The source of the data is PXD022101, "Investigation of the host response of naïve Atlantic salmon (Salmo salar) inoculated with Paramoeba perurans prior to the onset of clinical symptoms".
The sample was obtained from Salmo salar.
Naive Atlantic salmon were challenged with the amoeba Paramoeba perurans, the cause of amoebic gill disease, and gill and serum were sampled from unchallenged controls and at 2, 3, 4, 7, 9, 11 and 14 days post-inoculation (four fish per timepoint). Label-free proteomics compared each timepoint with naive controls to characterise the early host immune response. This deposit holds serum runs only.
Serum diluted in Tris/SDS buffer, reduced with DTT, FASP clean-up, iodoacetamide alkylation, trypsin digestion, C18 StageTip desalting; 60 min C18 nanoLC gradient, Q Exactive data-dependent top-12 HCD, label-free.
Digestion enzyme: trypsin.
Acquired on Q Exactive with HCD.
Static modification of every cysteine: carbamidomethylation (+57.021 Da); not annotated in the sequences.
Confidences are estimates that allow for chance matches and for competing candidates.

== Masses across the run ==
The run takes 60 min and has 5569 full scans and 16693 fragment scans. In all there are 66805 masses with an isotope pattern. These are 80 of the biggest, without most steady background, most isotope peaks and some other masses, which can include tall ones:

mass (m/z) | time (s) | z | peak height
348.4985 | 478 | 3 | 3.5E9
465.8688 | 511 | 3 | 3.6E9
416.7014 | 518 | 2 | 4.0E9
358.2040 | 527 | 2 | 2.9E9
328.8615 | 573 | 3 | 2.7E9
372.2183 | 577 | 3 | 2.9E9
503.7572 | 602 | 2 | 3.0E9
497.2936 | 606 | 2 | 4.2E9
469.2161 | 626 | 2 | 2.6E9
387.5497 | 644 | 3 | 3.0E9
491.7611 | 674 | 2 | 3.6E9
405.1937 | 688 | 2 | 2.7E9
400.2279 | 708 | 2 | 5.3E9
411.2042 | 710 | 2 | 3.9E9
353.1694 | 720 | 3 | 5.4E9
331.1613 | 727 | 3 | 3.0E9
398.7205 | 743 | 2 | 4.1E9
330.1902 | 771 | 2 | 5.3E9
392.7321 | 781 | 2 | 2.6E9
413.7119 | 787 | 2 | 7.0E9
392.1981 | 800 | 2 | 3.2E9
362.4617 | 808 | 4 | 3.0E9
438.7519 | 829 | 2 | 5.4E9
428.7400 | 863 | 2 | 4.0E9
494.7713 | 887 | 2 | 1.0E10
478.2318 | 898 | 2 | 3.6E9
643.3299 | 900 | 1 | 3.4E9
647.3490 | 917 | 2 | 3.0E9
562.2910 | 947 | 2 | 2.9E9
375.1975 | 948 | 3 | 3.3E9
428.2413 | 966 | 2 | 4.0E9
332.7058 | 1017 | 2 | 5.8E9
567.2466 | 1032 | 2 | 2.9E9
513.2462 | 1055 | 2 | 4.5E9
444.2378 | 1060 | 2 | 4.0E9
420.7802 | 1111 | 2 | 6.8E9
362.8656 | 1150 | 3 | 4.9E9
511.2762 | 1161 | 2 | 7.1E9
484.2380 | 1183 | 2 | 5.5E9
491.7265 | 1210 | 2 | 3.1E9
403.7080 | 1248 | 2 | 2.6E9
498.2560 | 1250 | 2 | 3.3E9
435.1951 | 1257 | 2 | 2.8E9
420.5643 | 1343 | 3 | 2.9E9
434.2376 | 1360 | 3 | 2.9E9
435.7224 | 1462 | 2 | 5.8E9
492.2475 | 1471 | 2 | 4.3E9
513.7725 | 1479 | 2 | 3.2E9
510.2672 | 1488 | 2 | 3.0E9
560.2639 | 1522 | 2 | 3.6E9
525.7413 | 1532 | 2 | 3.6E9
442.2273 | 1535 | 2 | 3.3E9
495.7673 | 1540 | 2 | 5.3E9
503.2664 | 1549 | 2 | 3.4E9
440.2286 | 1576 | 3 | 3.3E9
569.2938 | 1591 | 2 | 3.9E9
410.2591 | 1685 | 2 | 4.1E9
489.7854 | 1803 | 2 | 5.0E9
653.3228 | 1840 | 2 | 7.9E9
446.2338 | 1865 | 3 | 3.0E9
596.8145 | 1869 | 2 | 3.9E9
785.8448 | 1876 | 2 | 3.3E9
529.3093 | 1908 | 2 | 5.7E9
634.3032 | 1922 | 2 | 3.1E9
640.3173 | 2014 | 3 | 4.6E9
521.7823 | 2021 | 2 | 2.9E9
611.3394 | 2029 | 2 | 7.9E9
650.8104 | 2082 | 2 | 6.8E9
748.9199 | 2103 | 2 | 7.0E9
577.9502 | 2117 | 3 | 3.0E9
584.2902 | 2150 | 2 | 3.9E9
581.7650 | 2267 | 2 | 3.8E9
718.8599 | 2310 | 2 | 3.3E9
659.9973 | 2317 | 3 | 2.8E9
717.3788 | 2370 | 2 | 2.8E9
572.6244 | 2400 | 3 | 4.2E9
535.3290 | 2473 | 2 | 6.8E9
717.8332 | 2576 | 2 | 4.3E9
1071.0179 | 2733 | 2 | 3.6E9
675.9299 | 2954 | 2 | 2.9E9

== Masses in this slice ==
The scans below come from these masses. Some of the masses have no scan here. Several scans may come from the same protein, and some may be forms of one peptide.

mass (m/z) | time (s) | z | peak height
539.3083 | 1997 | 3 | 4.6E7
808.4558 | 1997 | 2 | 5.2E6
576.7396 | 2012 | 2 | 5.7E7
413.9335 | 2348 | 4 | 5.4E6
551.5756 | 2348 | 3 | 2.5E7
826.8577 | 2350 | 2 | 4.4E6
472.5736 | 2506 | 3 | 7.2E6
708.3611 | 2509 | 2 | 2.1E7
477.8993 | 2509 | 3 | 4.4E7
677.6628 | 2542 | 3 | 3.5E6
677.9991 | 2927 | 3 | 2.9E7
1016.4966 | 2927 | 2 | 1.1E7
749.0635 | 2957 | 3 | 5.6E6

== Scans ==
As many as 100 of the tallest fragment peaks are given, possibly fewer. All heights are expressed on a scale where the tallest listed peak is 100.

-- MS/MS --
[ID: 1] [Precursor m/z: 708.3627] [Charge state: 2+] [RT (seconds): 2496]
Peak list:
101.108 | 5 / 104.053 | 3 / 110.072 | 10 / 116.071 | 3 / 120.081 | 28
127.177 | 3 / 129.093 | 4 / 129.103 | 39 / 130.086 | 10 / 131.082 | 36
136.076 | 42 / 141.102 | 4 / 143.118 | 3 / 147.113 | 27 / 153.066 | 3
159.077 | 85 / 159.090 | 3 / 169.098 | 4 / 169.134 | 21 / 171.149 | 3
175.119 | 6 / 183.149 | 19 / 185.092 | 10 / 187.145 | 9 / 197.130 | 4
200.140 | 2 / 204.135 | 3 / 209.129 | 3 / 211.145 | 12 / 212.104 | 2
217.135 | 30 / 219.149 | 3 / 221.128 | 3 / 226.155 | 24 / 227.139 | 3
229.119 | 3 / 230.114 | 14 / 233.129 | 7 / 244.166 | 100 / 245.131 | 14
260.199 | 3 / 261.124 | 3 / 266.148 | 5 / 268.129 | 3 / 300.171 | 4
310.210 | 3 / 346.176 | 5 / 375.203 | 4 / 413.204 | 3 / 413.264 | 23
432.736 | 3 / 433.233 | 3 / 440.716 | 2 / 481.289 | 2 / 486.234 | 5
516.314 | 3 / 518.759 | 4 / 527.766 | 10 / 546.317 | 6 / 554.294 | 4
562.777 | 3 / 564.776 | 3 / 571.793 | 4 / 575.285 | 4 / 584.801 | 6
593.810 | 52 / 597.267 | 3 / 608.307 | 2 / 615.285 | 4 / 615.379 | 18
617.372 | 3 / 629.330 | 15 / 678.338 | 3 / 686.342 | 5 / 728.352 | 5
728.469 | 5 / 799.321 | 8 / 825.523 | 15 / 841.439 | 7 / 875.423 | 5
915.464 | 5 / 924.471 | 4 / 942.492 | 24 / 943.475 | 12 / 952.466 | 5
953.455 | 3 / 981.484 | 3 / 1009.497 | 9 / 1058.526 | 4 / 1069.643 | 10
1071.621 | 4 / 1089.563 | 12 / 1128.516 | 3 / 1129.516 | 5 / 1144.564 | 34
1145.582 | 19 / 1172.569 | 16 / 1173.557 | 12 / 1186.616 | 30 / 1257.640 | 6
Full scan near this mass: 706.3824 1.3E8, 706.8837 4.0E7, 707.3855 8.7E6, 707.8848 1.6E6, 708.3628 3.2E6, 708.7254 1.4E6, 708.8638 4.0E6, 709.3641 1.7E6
Explained peaks: 101.108 [immonium K], 120.081 [immonium F], 129.103 [y1-H2O+], 130.086 [y1-NH3+], 131.082 [a2+], 136.076 [immonium Y], 141.102 [internal AP-CO], 147.113 [y1+], 159.077 [b2+], 169.098 [internal AP], 212.104 [b3-H2O+], 217.135 [internal PF-CO], 226.155 [y2-H2O+], 227.139 [y2-NH3+], 230.114 [b3+], 233.129 [internal YP-CO], 244.166 [y2+], 245.131 [internal PF], 261.124 [internal YP], 346.176 [internal PFT], 575.285 [b6+], 584.801 [y10-H2O++], 593.810 [y10++], 597.267 [y5-H2O+], 629.330 [y11++], 728.352 [y6+], 841.439 [y7+], 924.471 [y8-H2O+], 942.492 [y8+], 952.466 [b9+], 1009.497 [b10+], 1089.563 [y9+], 1144.564 [a11+], 1172.569 [b11+], 1186.616 [y10+], 1257.640 [y11+]
Proposed sequence: SAAPFTLIEGYPK and a sodium ion in place of a proton (+21.982 Da), position not fixed by the fragments, 90%
Protein: Hemopexin (hpxb, A0A1S3MVQ2)

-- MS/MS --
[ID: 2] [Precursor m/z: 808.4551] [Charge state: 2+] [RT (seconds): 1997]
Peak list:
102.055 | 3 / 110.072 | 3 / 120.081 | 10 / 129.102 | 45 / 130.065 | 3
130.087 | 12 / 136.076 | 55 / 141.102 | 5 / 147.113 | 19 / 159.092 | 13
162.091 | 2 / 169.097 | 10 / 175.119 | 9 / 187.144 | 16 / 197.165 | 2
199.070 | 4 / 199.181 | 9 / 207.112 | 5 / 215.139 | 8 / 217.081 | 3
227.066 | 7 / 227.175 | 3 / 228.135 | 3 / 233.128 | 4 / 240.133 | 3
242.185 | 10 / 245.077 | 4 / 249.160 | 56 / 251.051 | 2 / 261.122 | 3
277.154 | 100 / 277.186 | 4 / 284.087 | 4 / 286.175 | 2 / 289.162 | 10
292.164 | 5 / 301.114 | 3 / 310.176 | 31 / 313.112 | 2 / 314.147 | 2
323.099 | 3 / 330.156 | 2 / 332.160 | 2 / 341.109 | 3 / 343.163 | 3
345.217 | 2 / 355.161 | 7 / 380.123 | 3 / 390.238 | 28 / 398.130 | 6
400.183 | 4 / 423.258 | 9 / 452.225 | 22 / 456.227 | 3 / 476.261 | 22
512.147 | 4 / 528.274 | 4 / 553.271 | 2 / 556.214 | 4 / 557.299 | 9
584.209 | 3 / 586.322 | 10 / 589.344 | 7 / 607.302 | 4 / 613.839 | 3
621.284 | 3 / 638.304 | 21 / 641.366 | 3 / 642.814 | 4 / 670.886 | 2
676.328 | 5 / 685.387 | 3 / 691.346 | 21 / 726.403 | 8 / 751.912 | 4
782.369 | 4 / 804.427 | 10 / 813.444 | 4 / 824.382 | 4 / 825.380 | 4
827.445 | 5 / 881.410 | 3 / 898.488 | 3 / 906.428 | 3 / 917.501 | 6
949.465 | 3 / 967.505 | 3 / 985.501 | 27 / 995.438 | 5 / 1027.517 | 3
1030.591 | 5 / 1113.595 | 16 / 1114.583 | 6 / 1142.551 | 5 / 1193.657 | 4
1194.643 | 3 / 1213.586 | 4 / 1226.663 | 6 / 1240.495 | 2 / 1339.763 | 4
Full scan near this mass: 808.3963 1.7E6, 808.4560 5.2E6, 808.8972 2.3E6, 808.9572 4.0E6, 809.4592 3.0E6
Explained peaks: 129.102 [y1-H2O+], 130.087 [y1-NH3+], 136.076 [immonium Y], 147.113 [y1+], 199.181 [internal II-CO], 227.175 [internal II], 228.135 [internal QV], 242.185 [internal IK], 249.160 [a2+], 277.154 [b2+], 292.164 [y2-H2O+], 301.114 [internal GDQ], 310.176 [y2+], 343.163 [internal DQV], 390.238 [b3+], 400.183 [internal GDQV], 423.258 [y3+], 456.227 [y7-NH3++], 557.299 [y9++], 586.322 [y4+], 613.839 [y10++], 685.387 [y5+], 726.403 [b12-H2O++], 751.912 [y12++], 813.444 [y6+], 967.505 [y8-H2O+], 985.501 [y8+], 1030.591 [b9+], 1113.595 [y9+], 1193.657 [b10+], 1226.663 [y10+], 1339.763 [y11+]
Proposed sequence: IYIIKGDQVYIYK, 99%
Protein: Hemopexin (hpxb, A0A1S3MVQ2)

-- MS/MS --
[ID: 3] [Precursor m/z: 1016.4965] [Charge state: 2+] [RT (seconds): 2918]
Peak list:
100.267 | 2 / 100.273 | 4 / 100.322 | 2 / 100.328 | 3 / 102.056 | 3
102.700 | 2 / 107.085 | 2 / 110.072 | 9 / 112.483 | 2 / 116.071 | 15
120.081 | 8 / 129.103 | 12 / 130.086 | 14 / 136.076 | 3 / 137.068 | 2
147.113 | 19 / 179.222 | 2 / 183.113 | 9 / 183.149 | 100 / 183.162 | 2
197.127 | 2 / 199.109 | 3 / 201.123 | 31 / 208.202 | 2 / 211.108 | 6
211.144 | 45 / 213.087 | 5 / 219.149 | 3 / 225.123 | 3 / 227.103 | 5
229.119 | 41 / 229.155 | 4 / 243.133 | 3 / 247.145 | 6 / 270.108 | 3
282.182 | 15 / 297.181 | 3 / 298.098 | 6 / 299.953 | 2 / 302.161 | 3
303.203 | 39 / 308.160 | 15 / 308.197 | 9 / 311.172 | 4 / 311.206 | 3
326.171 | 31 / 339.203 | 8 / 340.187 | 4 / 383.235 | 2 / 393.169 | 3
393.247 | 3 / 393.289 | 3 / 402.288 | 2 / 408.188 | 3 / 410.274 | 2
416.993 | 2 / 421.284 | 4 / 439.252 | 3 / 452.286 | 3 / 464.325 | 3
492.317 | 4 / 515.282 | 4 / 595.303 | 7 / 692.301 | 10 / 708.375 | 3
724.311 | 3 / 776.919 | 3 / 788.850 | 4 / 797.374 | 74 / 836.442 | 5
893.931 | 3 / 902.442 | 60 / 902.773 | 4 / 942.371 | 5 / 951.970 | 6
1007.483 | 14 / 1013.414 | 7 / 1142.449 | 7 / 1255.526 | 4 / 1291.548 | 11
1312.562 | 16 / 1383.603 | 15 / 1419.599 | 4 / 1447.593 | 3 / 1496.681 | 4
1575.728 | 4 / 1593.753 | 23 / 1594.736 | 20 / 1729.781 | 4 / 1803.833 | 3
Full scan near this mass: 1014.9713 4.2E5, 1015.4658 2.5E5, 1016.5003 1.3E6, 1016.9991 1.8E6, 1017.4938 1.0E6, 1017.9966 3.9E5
Explained peaks: 102.056 [a1+], 129.103 [y1-H2O+], 130.086 [y1-NH3+], 147.113 [y1+], 183.149 [internal PL-CO], 197.127 [internal VP], 201.123 [a2+], 211.108 [b2-H2O+], 211.144 [internal PL], 225.123 [internal IE-H2O], 229.119 [b2+], 229.155 [y2-NH3+], 243.133 [internal IE], 282.182 [internal PIA], 303.203 [y3+], 308.160 [b3-H2O+], 308.197 [internal PLP], 326.171 [b3+], 339.203 [internal PIAG], 421.284 [internal PLPI], 439.252 [b4+], 452.286 [internal PIAGI], 492.317 [internal PLPIA], 692.301 [y14++], 788.850 [y16-NH3++], 797.374 [y16++], 893.931 [y18-NH3++], 902.442 [y18++], 942.371 [y9+], 951.970 [y19++], 1007.483 [prec-H2O++], 1013.414 [y10+], 1142.449 [y11+], 1255.526 [y12+], 1312.562 [y13+], 1383.603 [y14+], 1496.681 [y15+], 1575.728 [y16-H2O+], 1593.753 [y16+], 1729.781 [b17+]
Proposed sequence: EVPLPIAGIEAGMCGPDGVK, carrying a sodium ion in place of a proton (+21.982 Da) at an undetermined site, 90%
Protein: Hemopexin (hpxb, A0A1S3MVQ2)

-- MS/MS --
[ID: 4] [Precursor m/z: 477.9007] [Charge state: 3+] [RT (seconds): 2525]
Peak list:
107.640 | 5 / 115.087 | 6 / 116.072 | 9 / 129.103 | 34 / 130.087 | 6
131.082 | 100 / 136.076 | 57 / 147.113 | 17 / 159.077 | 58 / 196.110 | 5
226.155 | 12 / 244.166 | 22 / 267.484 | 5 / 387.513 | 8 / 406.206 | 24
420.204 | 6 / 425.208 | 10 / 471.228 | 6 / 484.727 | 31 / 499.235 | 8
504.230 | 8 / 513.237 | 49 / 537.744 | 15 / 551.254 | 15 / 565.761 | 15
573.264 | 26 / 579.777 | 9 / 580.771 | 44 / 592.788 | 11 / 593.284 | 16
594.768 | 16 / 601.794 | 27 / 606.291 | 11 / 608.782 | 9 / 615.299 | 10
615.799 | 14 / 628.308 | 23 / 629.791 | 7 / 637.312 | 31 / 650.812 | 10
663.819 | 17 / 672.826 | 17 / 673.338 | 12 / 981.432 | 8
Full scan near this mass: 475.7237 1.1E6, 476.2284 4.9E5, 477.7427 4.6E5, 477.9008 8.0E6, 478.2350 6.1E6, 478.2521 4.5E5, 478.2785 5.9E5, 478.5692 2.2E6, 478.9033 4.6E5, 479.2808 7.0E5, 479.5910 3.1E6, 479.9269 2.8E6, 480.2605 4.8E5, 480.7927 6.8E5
Explained peaks: 129.103 [y1-H2O+], 130.087 [y1-NH3+], 131.082 [a2+], 136.076 [immonium Y], 147.113 [y1+], 159.077 [b2+], 226.155 [y2-H2O+], 244.166 [y2+], 420.204 [y7-H2O++], 471.228 [y8-NH3++], 592.788 [y10-H2O++], 593.284 [y10-NH3++], 601.794 [y10++], 628.308 [y11-H2O++], 637.312 [y11++], 663.819 [y12-H2O++], 672.826 [y12++]
Proposed sequence: SAAPFTLIEGYPK plus a potassium ion in place of a proton (+37.956 Da), site not determined, 40%
Protein: Hemopexin (hpxb, A0A1S3MVQ2), if the peptide is right

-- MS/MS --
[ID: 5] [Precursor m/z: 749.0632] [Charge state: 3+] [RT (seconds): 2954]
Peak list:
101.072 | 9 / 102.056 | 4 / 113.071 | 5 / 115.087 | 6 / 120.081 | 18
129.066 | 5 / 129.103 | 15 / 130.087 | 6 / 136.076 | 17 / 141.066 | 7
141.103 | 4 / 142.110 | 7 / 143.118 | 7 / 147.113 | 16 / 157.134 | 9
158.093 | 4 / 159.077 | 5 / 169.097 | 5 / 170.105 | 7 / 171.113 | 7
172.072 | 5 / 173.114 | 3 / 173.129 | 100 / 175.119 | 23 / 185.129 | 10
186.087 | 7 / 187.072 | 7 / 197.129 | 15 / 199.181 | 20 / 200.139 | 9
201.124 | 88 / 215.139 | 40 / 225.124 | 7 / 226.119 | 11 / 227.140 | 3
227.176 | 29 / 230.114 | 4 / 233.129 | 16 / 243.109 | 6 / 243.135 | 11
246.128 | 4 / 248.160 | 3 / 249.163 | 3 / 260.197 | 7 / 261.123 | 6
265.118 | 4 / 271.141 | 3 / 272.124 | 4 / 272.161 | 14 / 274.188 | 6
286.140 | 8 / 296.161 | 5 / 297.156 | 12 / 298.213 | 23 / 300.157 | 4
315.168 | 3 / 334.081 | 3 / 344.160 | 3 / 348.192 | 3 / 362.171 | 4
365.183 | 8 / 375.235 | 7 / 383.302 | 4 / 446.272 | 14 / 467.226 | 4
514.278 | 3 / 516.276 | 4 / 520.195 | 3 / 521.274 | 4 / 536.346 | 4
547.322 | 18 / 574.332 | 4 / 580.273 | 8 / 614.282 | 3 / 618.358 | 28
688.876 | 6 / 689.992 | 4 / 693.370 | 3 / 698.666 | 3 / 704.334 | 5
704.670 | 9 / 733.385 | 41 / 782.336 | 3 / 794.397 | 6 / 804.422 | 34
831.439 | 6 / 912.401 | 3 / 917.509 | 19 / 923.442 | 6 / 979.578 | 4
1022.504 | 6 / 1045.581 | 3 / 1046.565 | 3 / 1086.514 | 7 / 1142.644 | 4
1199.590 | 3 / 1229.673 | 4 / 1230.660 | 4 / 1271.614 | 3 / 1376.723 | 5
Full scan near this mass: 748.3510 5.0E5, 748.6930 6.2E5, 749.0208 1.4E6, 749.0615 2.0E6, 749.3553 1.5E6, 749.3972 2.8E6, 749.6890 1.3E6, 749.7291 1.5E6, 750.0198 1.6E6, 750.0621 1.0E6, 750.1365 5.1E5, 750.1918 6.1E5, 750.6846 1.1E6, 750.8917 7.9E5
Explained peaks: 102.056 [a1+], 120.081 [immonium F], 129.103 [y1-H2O+], 130.087 [y1-NH3+], 136.076 [immonium Y], 147.113 [y1+], 215.139 [a2+], 225.124 [b2-H2O+], 243.135 [b2+], 260.197 [y2+], 296.161 [b3-H2O+], 467.226 [b5-H2O+], 536.346 [y4+], 688.876 [y11++], 831.439 [y14++], 979.578 [y8+], 1086.514 [b11-NH3+], 1142.644 [y9+], 1229.673 [y10+], 1376.723 [y11+]
Proposed sequence: ELANGVDAVFSYSDKIYIIK, 90%
Protein: Hemopexin (hpxb, A0A1S3MVQ2)

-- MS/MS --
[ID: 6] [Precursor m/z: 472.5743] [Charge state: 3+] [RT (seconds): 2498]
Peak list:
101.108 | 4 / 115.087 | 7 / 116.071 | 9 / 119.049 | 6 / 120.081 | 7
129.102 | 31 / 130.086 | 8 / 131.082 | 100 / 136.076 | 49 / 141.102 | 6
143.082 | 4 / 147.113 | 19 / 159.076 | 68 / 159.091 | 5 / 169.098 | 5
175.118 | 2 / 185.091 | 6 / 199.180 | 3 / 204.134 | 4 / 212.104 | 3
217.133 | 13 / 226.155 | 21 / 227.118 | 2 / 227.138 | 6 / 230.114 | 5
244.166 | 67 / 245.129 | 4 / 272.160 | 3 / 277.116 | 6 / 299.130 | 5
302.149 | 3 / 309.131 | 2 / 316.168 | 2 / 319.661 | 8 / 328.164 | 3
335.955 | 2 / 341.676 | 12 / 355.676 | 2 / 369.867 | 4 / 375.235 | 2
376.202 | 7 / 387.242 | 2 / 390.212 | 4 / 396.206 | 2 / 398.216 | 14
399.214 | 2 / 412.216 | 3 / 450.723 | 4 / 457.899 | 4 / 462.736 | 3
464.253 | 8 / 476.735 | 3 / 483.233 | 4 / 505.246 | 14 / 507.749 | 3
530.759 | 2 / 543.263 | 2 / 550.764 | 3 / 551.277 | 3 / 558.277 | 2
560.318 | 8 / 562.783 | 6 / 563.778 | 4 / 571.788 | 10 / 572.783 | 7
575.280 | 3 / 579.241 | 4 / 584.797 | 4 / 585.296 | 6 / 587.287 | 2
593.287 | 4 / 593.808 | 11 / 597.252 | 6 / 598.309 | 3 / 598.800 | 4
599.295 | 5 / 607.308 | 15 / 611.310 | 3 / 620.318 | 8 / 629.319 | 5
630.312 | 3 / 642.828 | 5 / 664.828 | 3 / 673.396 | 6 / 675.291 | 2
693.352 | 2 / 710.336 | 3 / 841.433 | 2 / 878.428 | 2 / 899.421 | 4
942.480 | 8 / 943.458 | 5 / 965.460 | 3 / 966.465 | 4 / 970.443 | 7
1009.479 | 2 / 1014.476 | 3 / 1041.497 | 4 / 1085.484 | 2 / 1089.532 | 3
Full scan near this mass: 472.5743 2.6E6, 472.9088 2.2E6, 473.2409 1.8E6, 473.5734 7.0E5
Same neutral mass as scan 1, in a different charge state and at about the same time. Shared peaks include scan 1's b6+, b10+, y1+, y2+, y7+, y8+, y10++ and y11++.
Explained peaks: 101.108 [immonium K], 115.087 [internal AA-CO], 120.081 [immonium F], 129.102 [y1-H2O+], 130.086 [y1-NH3+], 131.082 [a2+], 136.076 [immonium Y], 141.102 [internal AP-CO], 143.082 [internal AA], 147.113 [y1+], 159.076 [b2+], 169.098 [internal AP], 212.104 [b3-H2O+], 217.133 [internal PF-CO], 226.155 [y2-H2O+], 227.138 [y2-NH3+], 230.114 [b3+], 244.166 [y2+], 245.129 [internal PF], 299.130 [y5-H2O++], 355.676 [y6-H2O++], 396.206 [y10+++], 412.216 [y7-H2O++], 462.736 [y8-H2O++], 464.253 [y4+], 575.280 [b6+], 584.797 [y10-H2O++], 585.296 [y10-NH3++], 593.808 [y10++], 620.318 [y11-H2O++], 629.319 [y11++], 710.336 [y6-H2O+], 841.433 [y7+], 942.480 [y8+], 1009.479 [b10+]
Proposed sequence: SAAPFTLIEGYPK with a sodium ion in place of a proton (+21.982 Da); the site is not settled, 90%
Protein: Hemopexin (hpxb, A0A1S3MVQ2)

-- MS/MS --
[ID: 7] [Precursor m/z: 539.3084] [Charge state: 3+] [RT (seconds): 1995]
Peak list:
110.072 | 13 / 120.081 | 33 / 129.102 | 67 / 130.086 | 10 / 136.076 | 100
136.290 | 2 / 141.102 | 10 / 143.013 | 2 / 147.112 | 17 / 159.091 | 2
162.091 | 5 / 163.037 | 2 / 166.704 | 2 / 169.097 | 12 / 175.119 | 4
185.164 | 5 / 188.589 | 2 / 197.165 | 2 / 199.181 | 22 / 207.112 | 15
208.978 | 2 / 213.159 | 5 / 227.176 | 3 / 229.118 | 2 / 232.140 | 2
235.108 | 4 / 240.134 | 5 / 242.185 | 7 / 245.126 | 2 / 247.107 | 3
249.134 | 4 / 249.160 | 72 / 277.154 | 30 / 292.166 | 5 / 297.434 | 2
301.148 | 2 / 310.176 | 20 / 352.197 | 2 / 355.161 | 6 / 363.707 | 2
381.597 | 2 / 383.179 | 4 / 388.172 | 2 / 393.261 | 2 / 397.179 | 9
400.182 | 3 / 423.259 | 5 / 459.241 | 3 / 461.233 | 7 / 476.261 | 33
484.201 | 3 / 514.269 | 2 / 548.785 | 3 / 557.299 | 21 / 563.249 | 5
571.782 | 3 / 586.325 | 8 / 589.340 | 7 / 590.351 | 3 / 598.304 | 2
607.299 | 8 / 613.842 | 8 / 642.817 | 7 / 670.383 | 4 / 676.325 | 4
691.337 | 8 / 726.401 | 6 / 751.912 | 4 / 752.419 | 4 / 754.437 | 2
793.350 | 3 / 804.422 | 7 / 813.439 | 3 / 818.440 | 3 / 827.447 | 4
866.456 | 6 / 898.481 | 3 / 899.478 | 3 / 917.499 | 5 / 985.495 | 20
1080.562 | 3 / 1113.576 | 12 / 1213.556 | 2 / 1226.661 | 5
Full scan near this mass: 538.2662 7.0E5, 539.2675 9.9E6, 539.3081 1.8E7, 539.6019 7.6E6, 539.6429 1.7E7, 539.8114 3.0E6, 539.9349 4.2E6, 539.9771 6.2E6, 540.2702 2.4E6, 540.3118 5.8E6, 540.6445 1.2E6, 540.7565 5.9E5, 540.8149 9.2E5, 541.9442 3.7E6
Same neutral mass as scan 2, in a different charge state and at about the same time. The peaks in common include scan 2's y3+, y4+, y6+, y8+, y9++, y10+, y10++ and y12++.
Explained peaks: 129.102 [y1-H2O+], 130.086 [y1-NH3+], 136.076 [immonium Y], 147.112 [y1+], 199.181 [internal II-CO], 227.176 [internal II], 242.185 [internal IK], 249.160 [a2+], 277.154 [b2+], 292.166 [y2-H2O+], 301.148 [internal KGD], 310.176 [y2+], 400.182 [internal GDQV], 423.259 [y3+], 548.785 [y9-NH3++], 557.299 [y9++], 586.325 [y4+], 613.842 [y10++], 670.383 [y11++], 726.401 [b12-H2O++], 751.912 [y12++], 752.419 [y12++ 13C], 813.439 [y6+], 985.495 [y8+], 1226.661 [y10+]
Proposed sequence: IYIIKGDQVYIYK, 99%
Protein: Hemopexin (hpxb, A0A1S3MVQ2)

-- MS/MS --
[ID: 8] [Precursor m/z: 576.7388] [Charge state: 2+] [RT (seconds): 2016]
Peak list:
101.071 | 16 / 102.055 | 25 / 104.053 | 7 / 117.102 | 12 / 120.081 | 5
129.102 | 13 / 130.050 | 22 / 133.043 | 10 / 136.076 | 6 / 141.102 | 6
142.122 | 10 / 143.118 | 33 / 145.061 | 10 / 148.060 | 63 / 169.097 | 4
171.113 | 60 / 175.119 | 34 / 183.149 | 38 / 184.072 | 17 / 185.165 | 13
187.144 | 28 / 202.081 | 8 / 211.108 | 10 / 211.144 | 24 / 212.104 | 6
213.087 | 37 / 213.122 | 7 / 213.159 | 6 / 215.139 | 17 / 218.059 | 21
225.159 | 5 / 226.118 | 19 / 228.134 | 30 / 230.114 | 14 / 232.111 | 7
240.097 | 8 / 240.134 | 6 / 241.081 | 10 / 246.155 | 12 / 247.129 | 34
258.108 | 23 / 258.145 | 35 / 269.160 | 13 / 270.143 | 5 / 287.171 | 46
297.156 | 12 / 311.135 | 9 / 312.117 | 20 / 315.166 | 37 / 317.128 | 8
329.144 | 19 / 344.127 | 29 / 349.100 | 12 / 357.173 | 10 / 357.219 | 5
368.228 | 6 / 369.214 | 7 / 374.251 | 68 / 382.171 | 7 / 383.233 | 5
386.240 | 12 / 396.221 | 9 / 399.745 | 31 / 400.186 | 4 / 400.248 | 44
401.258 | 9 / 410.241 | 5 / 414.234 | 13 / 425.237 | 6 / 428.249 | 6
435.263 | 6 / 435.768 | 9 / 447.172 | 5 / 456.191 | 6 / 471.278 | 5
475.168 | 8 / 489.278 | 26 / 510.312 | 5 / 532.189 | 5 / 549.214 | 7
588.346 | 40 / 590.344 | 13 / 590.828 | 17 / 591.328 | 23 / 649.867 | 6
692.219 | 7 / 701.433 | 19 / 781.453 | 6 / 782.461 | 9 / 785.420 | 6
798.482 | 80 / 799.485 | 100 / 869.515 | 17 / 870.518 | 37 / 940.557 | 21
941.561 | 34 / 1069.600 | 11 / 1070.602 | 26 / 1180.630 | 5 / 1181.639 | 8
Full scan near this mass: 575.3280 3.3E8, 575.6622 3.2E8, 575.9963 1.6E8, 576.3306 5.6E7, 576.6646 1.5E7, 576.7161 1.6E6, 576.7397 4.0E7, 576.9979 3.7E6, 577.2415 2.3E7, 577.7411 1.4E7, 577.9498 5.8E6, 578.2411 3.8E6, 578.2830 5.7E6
Explained peaks: 102.055 [immonium E], 104.053 [immonium M], 130.050 [y1-H2O+], 133.043 [immonium C(cam)], 148.060 [y1+], 187.144 [a2+], 215.139 [b2+], 247.129 [y2+]
Proposed sequence: ITPDMMGCVE, 35%
Protein: Hemopexin (hpxb, A0A1S3MVQ2), if the peptide is right
Apparently also in the isolation window: IGSGLVQEAAPLVDKAR, charge 3, m/z 575.33; its peaks: 171.113 [b2+], 175.119 [y1+], 246.155 [y2+], 258.145 [b3+], 315.166 [b4+], 374.251 [y3+], 428.249 [b5+], 489.278 [y4+], 588.346 [y5+], 701.433 [y6+], 798.482 [y7+], 869.515 [y8+], 940.557 [y9+], 1069.600 [y10+]

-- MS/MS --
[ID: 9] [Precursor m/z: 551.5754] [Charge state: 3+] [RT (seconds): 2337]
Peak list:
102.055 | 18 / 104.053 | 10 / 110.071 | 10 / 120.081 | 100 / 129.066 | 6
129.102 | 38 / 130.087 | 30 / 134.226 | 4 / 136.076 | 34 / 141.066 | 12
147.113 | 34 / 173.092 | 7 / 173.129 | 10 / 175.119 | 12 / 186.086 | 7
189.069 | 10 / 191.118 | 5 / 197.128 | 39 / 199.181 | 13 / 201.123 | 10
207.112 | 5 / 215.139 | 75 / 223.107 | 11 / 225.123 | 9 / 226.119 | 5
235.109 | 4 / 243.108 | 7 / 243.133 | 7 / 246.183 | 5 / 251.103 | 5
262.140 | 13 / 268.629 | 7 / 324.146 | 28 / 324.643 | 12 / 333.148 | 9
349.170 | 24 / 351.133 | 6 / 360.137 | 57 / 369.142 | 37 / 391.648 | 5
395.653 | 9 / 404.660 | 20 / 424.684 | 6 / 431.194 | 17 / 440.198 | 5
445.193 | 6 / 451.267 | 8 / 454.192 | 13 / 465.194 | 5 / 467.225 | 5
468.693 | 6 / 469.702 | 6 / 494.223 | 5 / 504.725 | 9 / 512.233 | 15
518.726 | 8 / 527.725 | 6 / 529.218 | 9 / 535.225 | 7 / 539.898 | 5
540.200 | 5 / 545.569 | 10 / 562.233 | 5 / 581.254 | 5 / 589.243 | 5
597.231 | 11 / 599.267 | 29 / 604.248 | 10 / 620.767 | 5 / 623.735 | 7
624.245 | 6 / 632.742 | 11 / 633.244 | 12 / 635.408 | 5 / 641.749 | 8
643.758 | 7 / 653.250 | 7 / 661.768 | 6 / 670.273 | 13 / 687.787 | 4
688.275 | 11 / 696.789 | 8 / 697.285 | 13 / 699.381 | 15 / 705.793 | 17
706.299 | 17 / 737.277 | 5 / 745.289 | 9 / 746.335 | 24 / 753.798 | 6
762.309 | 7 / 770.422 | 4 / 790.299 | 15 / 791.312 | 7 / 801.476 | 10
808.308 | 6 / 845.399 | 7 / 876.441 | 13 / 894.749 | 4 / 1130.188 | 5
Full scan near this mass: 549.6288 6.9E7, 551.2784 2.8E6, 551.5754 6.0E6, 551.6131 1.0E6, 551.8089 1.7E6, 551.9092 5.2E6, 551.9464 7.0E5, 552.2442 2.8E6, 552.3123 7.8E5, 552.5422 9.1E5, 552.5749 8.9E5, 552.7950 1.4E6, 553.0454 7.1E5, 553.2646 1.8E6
Explained peaks: 102.055 [a1+], 120.081 [immonium F], 129.102 [y1-H2O+], 130.087 [y1-NH3+], 136.076 [immonium Y], 147.113 [y1+], 186.086 [internal AN], 207.112 [internal FS-CO], 215.139 [a2+], 223.107 [internal SY-CO], 225.123 [b2-H2O+], 235.109 [internal FS], 243.108 [internal ANG], 243.133 [b2+], 251.103 [internal SY], 262.140 [y2+], 349.170 [y3+], 467.225 [b5-H2O+], 494.223 [y4-H2O+], 512.233 [y4+], 545.569 [prec-H2O+++], 581.254 [y5-H2O+], 599.267 [y5+], 604.248 [y11-H2O++], 661.768 [y12-NH3++], 670.273 [y12++], 696.789 [y13-H2O++], 697.285 [y13-NH3++], 705.793 [y13++], 706.299 [y13++ 13C], 737.277 [b7+], 746.335 [y6+], 790.299 [b8-H2O+], 808.308 [b8+], 845.399 [y7+]
Proposed sequence: ELANGVDAVFSYSDK, carrying a calcium ion in place of two protons (+37.947 Da) at an undetermined site, 90%
Protein: Hemopexin (hpxb, A0A1S3MVQ2)

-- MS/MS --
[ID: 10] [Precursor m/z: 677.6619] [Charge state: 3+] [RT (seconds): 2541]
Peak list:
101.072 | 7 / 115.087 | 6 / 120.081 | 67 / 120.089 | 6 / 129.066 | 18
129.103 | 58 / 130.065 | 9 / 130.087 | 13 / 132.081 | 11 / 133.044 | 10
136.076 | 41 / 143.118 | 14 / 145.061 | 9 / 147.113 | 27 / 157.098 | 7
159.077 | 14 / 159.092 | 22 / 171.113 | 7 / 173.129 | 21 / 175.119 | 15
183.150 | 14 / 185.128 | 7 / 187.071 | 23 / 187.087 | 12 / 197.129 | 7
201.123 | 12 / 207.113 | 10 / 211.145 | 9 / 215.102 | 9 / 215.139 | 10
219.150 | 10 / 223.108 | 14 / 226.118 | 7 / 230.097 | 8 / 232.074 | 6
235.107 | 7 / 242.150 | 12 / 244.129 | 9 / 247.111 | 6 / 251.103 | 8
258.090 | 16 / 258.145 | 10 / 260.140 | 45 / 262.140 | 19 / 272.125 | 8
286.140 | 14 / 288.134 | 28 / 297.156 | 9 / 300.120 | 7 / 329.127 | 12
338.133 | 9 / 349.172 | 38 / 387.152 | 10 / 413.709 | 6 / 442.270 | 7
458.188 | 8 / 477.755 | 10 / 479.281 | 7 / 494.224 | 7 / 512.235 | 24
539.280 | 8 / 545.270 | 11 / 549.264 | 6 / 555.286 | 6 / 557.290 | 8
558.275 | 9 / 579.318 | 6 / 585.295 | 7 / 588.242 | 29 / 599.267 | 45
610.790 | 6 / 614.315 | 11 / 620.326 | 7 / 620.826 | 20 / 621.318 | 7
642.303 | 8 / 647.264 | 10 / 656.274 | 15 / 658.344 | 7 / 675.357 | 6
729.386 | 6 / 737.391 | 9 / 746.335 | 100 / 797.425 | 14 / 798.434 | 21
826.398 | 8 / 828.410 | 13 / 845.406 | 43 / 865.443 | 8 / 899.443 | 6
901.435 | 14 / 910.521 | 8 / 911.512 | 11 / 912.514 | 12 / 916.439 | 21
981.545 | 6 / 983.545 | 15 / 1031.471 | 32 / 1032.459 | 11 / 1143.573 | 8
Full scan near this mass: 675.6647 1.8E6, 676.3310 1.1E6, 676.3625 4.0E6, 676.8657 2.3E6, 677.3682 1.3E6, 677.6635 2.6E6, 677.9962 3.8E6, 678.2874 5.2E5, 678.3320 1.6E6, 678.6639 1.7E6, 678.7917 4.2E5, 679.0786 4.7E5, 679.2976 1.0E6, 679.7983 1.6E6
Against scan 9, this peptide measures about 378.26 Da heavier. Recurring here: that scan's y1+, y2+, y3+, y4+, y5+, y6+ and y7+.
Explained peaks: 120.081 [immonium F], 129.103 [y1-H2O+], 130.087 [y1-NH3+], 136.076 [immonium Y], 143.118 [internal AV-CO], 147.113 [y1+], 157.098 [internal GV], 159.077 [internal AN(+0.98)-CO], 159.092 [immonium W], 171.113 [internal AV], 185.128 [internal LA], 187.071 [internal AN(+0.98)], 207.113 [internal FS-CO], 215.102 [internal VD], 223.108 [internal SY-CO], 235.107 [internal FS], 244.129 [y2-H2O+], 251.103 [internal SY], 258.145 [internal KE], 260.140 [a2+], 262.140 [y2+], 272.125 [internal N(+0.98)GV], 286.140 [internal VDA], 288.134 [b2+], 338.133 [internal SYS], 349.172 [y3+], 387.152 [internal N(+0.98)GVD], 413.709 [b7-H2O++], 494.224 [y4-H2O+], 512.235 [y4+], 545.270 [b4+], 549.264 [b10-H2O++], 558.275 [b10++], 599.267 [y5+], 729.386 [b6+], 746.335 [y6+], 826.398 [b7-H2O+], 845.406 [y7+], 901.435 [b8+], 916.439 [y8+], 1031.471 [y9+]
Proposed sequence: TWKELAN(+0.98)GVDAVFSYSDK, 98%
Protein: Hemopexin (hpxb, A0A1S3MVQ2)

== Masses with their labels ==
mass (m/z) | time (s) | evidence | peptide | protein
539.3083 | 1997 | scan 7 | IYIIKGDQVYIYK | hpxb
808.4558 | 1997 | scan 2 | IYIIKGDQVYIYK | hpxb
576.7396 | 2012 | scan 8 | ITPDMMGCVE (only a guess) | hpxb, if the peptide is right
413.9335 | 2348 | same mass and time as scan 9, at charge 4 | ELANGVDAVFSYSDK plus a calcium ion in place of two protons (+37.947 Da), site not determined | hpxb
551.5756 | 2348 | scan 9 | ELANGVDAVFSYSDK with a calcium ion in place of two protons (+37.947 Da); the site is not settled | hpxb
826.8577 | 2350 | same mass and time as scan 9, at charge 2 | ELANGVDAVFSYSDK with a calcium ion in place of two protons (+37.947 Da); the site is not settled | hpxb
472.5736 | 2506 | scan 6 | SAAPFTLIEGYPK with a sodium ion in place of a proton (+21.982 Da); the site is not settled | hpxb
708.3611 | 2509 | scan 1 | SAAPFTLIEGYPK with a sodium ion in place of a proton (+21.982 Da) (unlocalised) | hpxb
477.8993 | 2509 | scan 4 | SAAPFTLIEGYPK, carrying a potassium ion in place of a proton (+37.956 Da) at an undetermined site (only a guess) | hpxb, if the peptide is right
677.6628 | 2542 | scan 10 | TWKELAN(+0.98)GVDAVFSYSDK | hpxb
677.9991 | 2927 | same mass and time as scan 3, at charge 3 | EVPLPIAGIEAGMCGPDGVK plus a sodium ion in place of a proton (+21.982 Da), site not determined | hpxb
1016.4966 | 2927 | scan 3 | EVPLPIAGIEAGMCGPDGVK plus a sodium ion in place of a proton (+21.982 Da), site not determined | hpxb
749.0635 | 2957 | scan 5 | ELANGVDAVFSYSDKIYIIK | hpxb

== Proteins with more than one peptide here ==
- Scans 1, 2, 3, 5, 6, 7, 9 and 10: 6 peptides of Hemopexin (hpxb, A0A1S3MVQ2). These scans cover residues 294-337 and 384-403 of its 440 residues. Scans 4 and 8 may belong here too.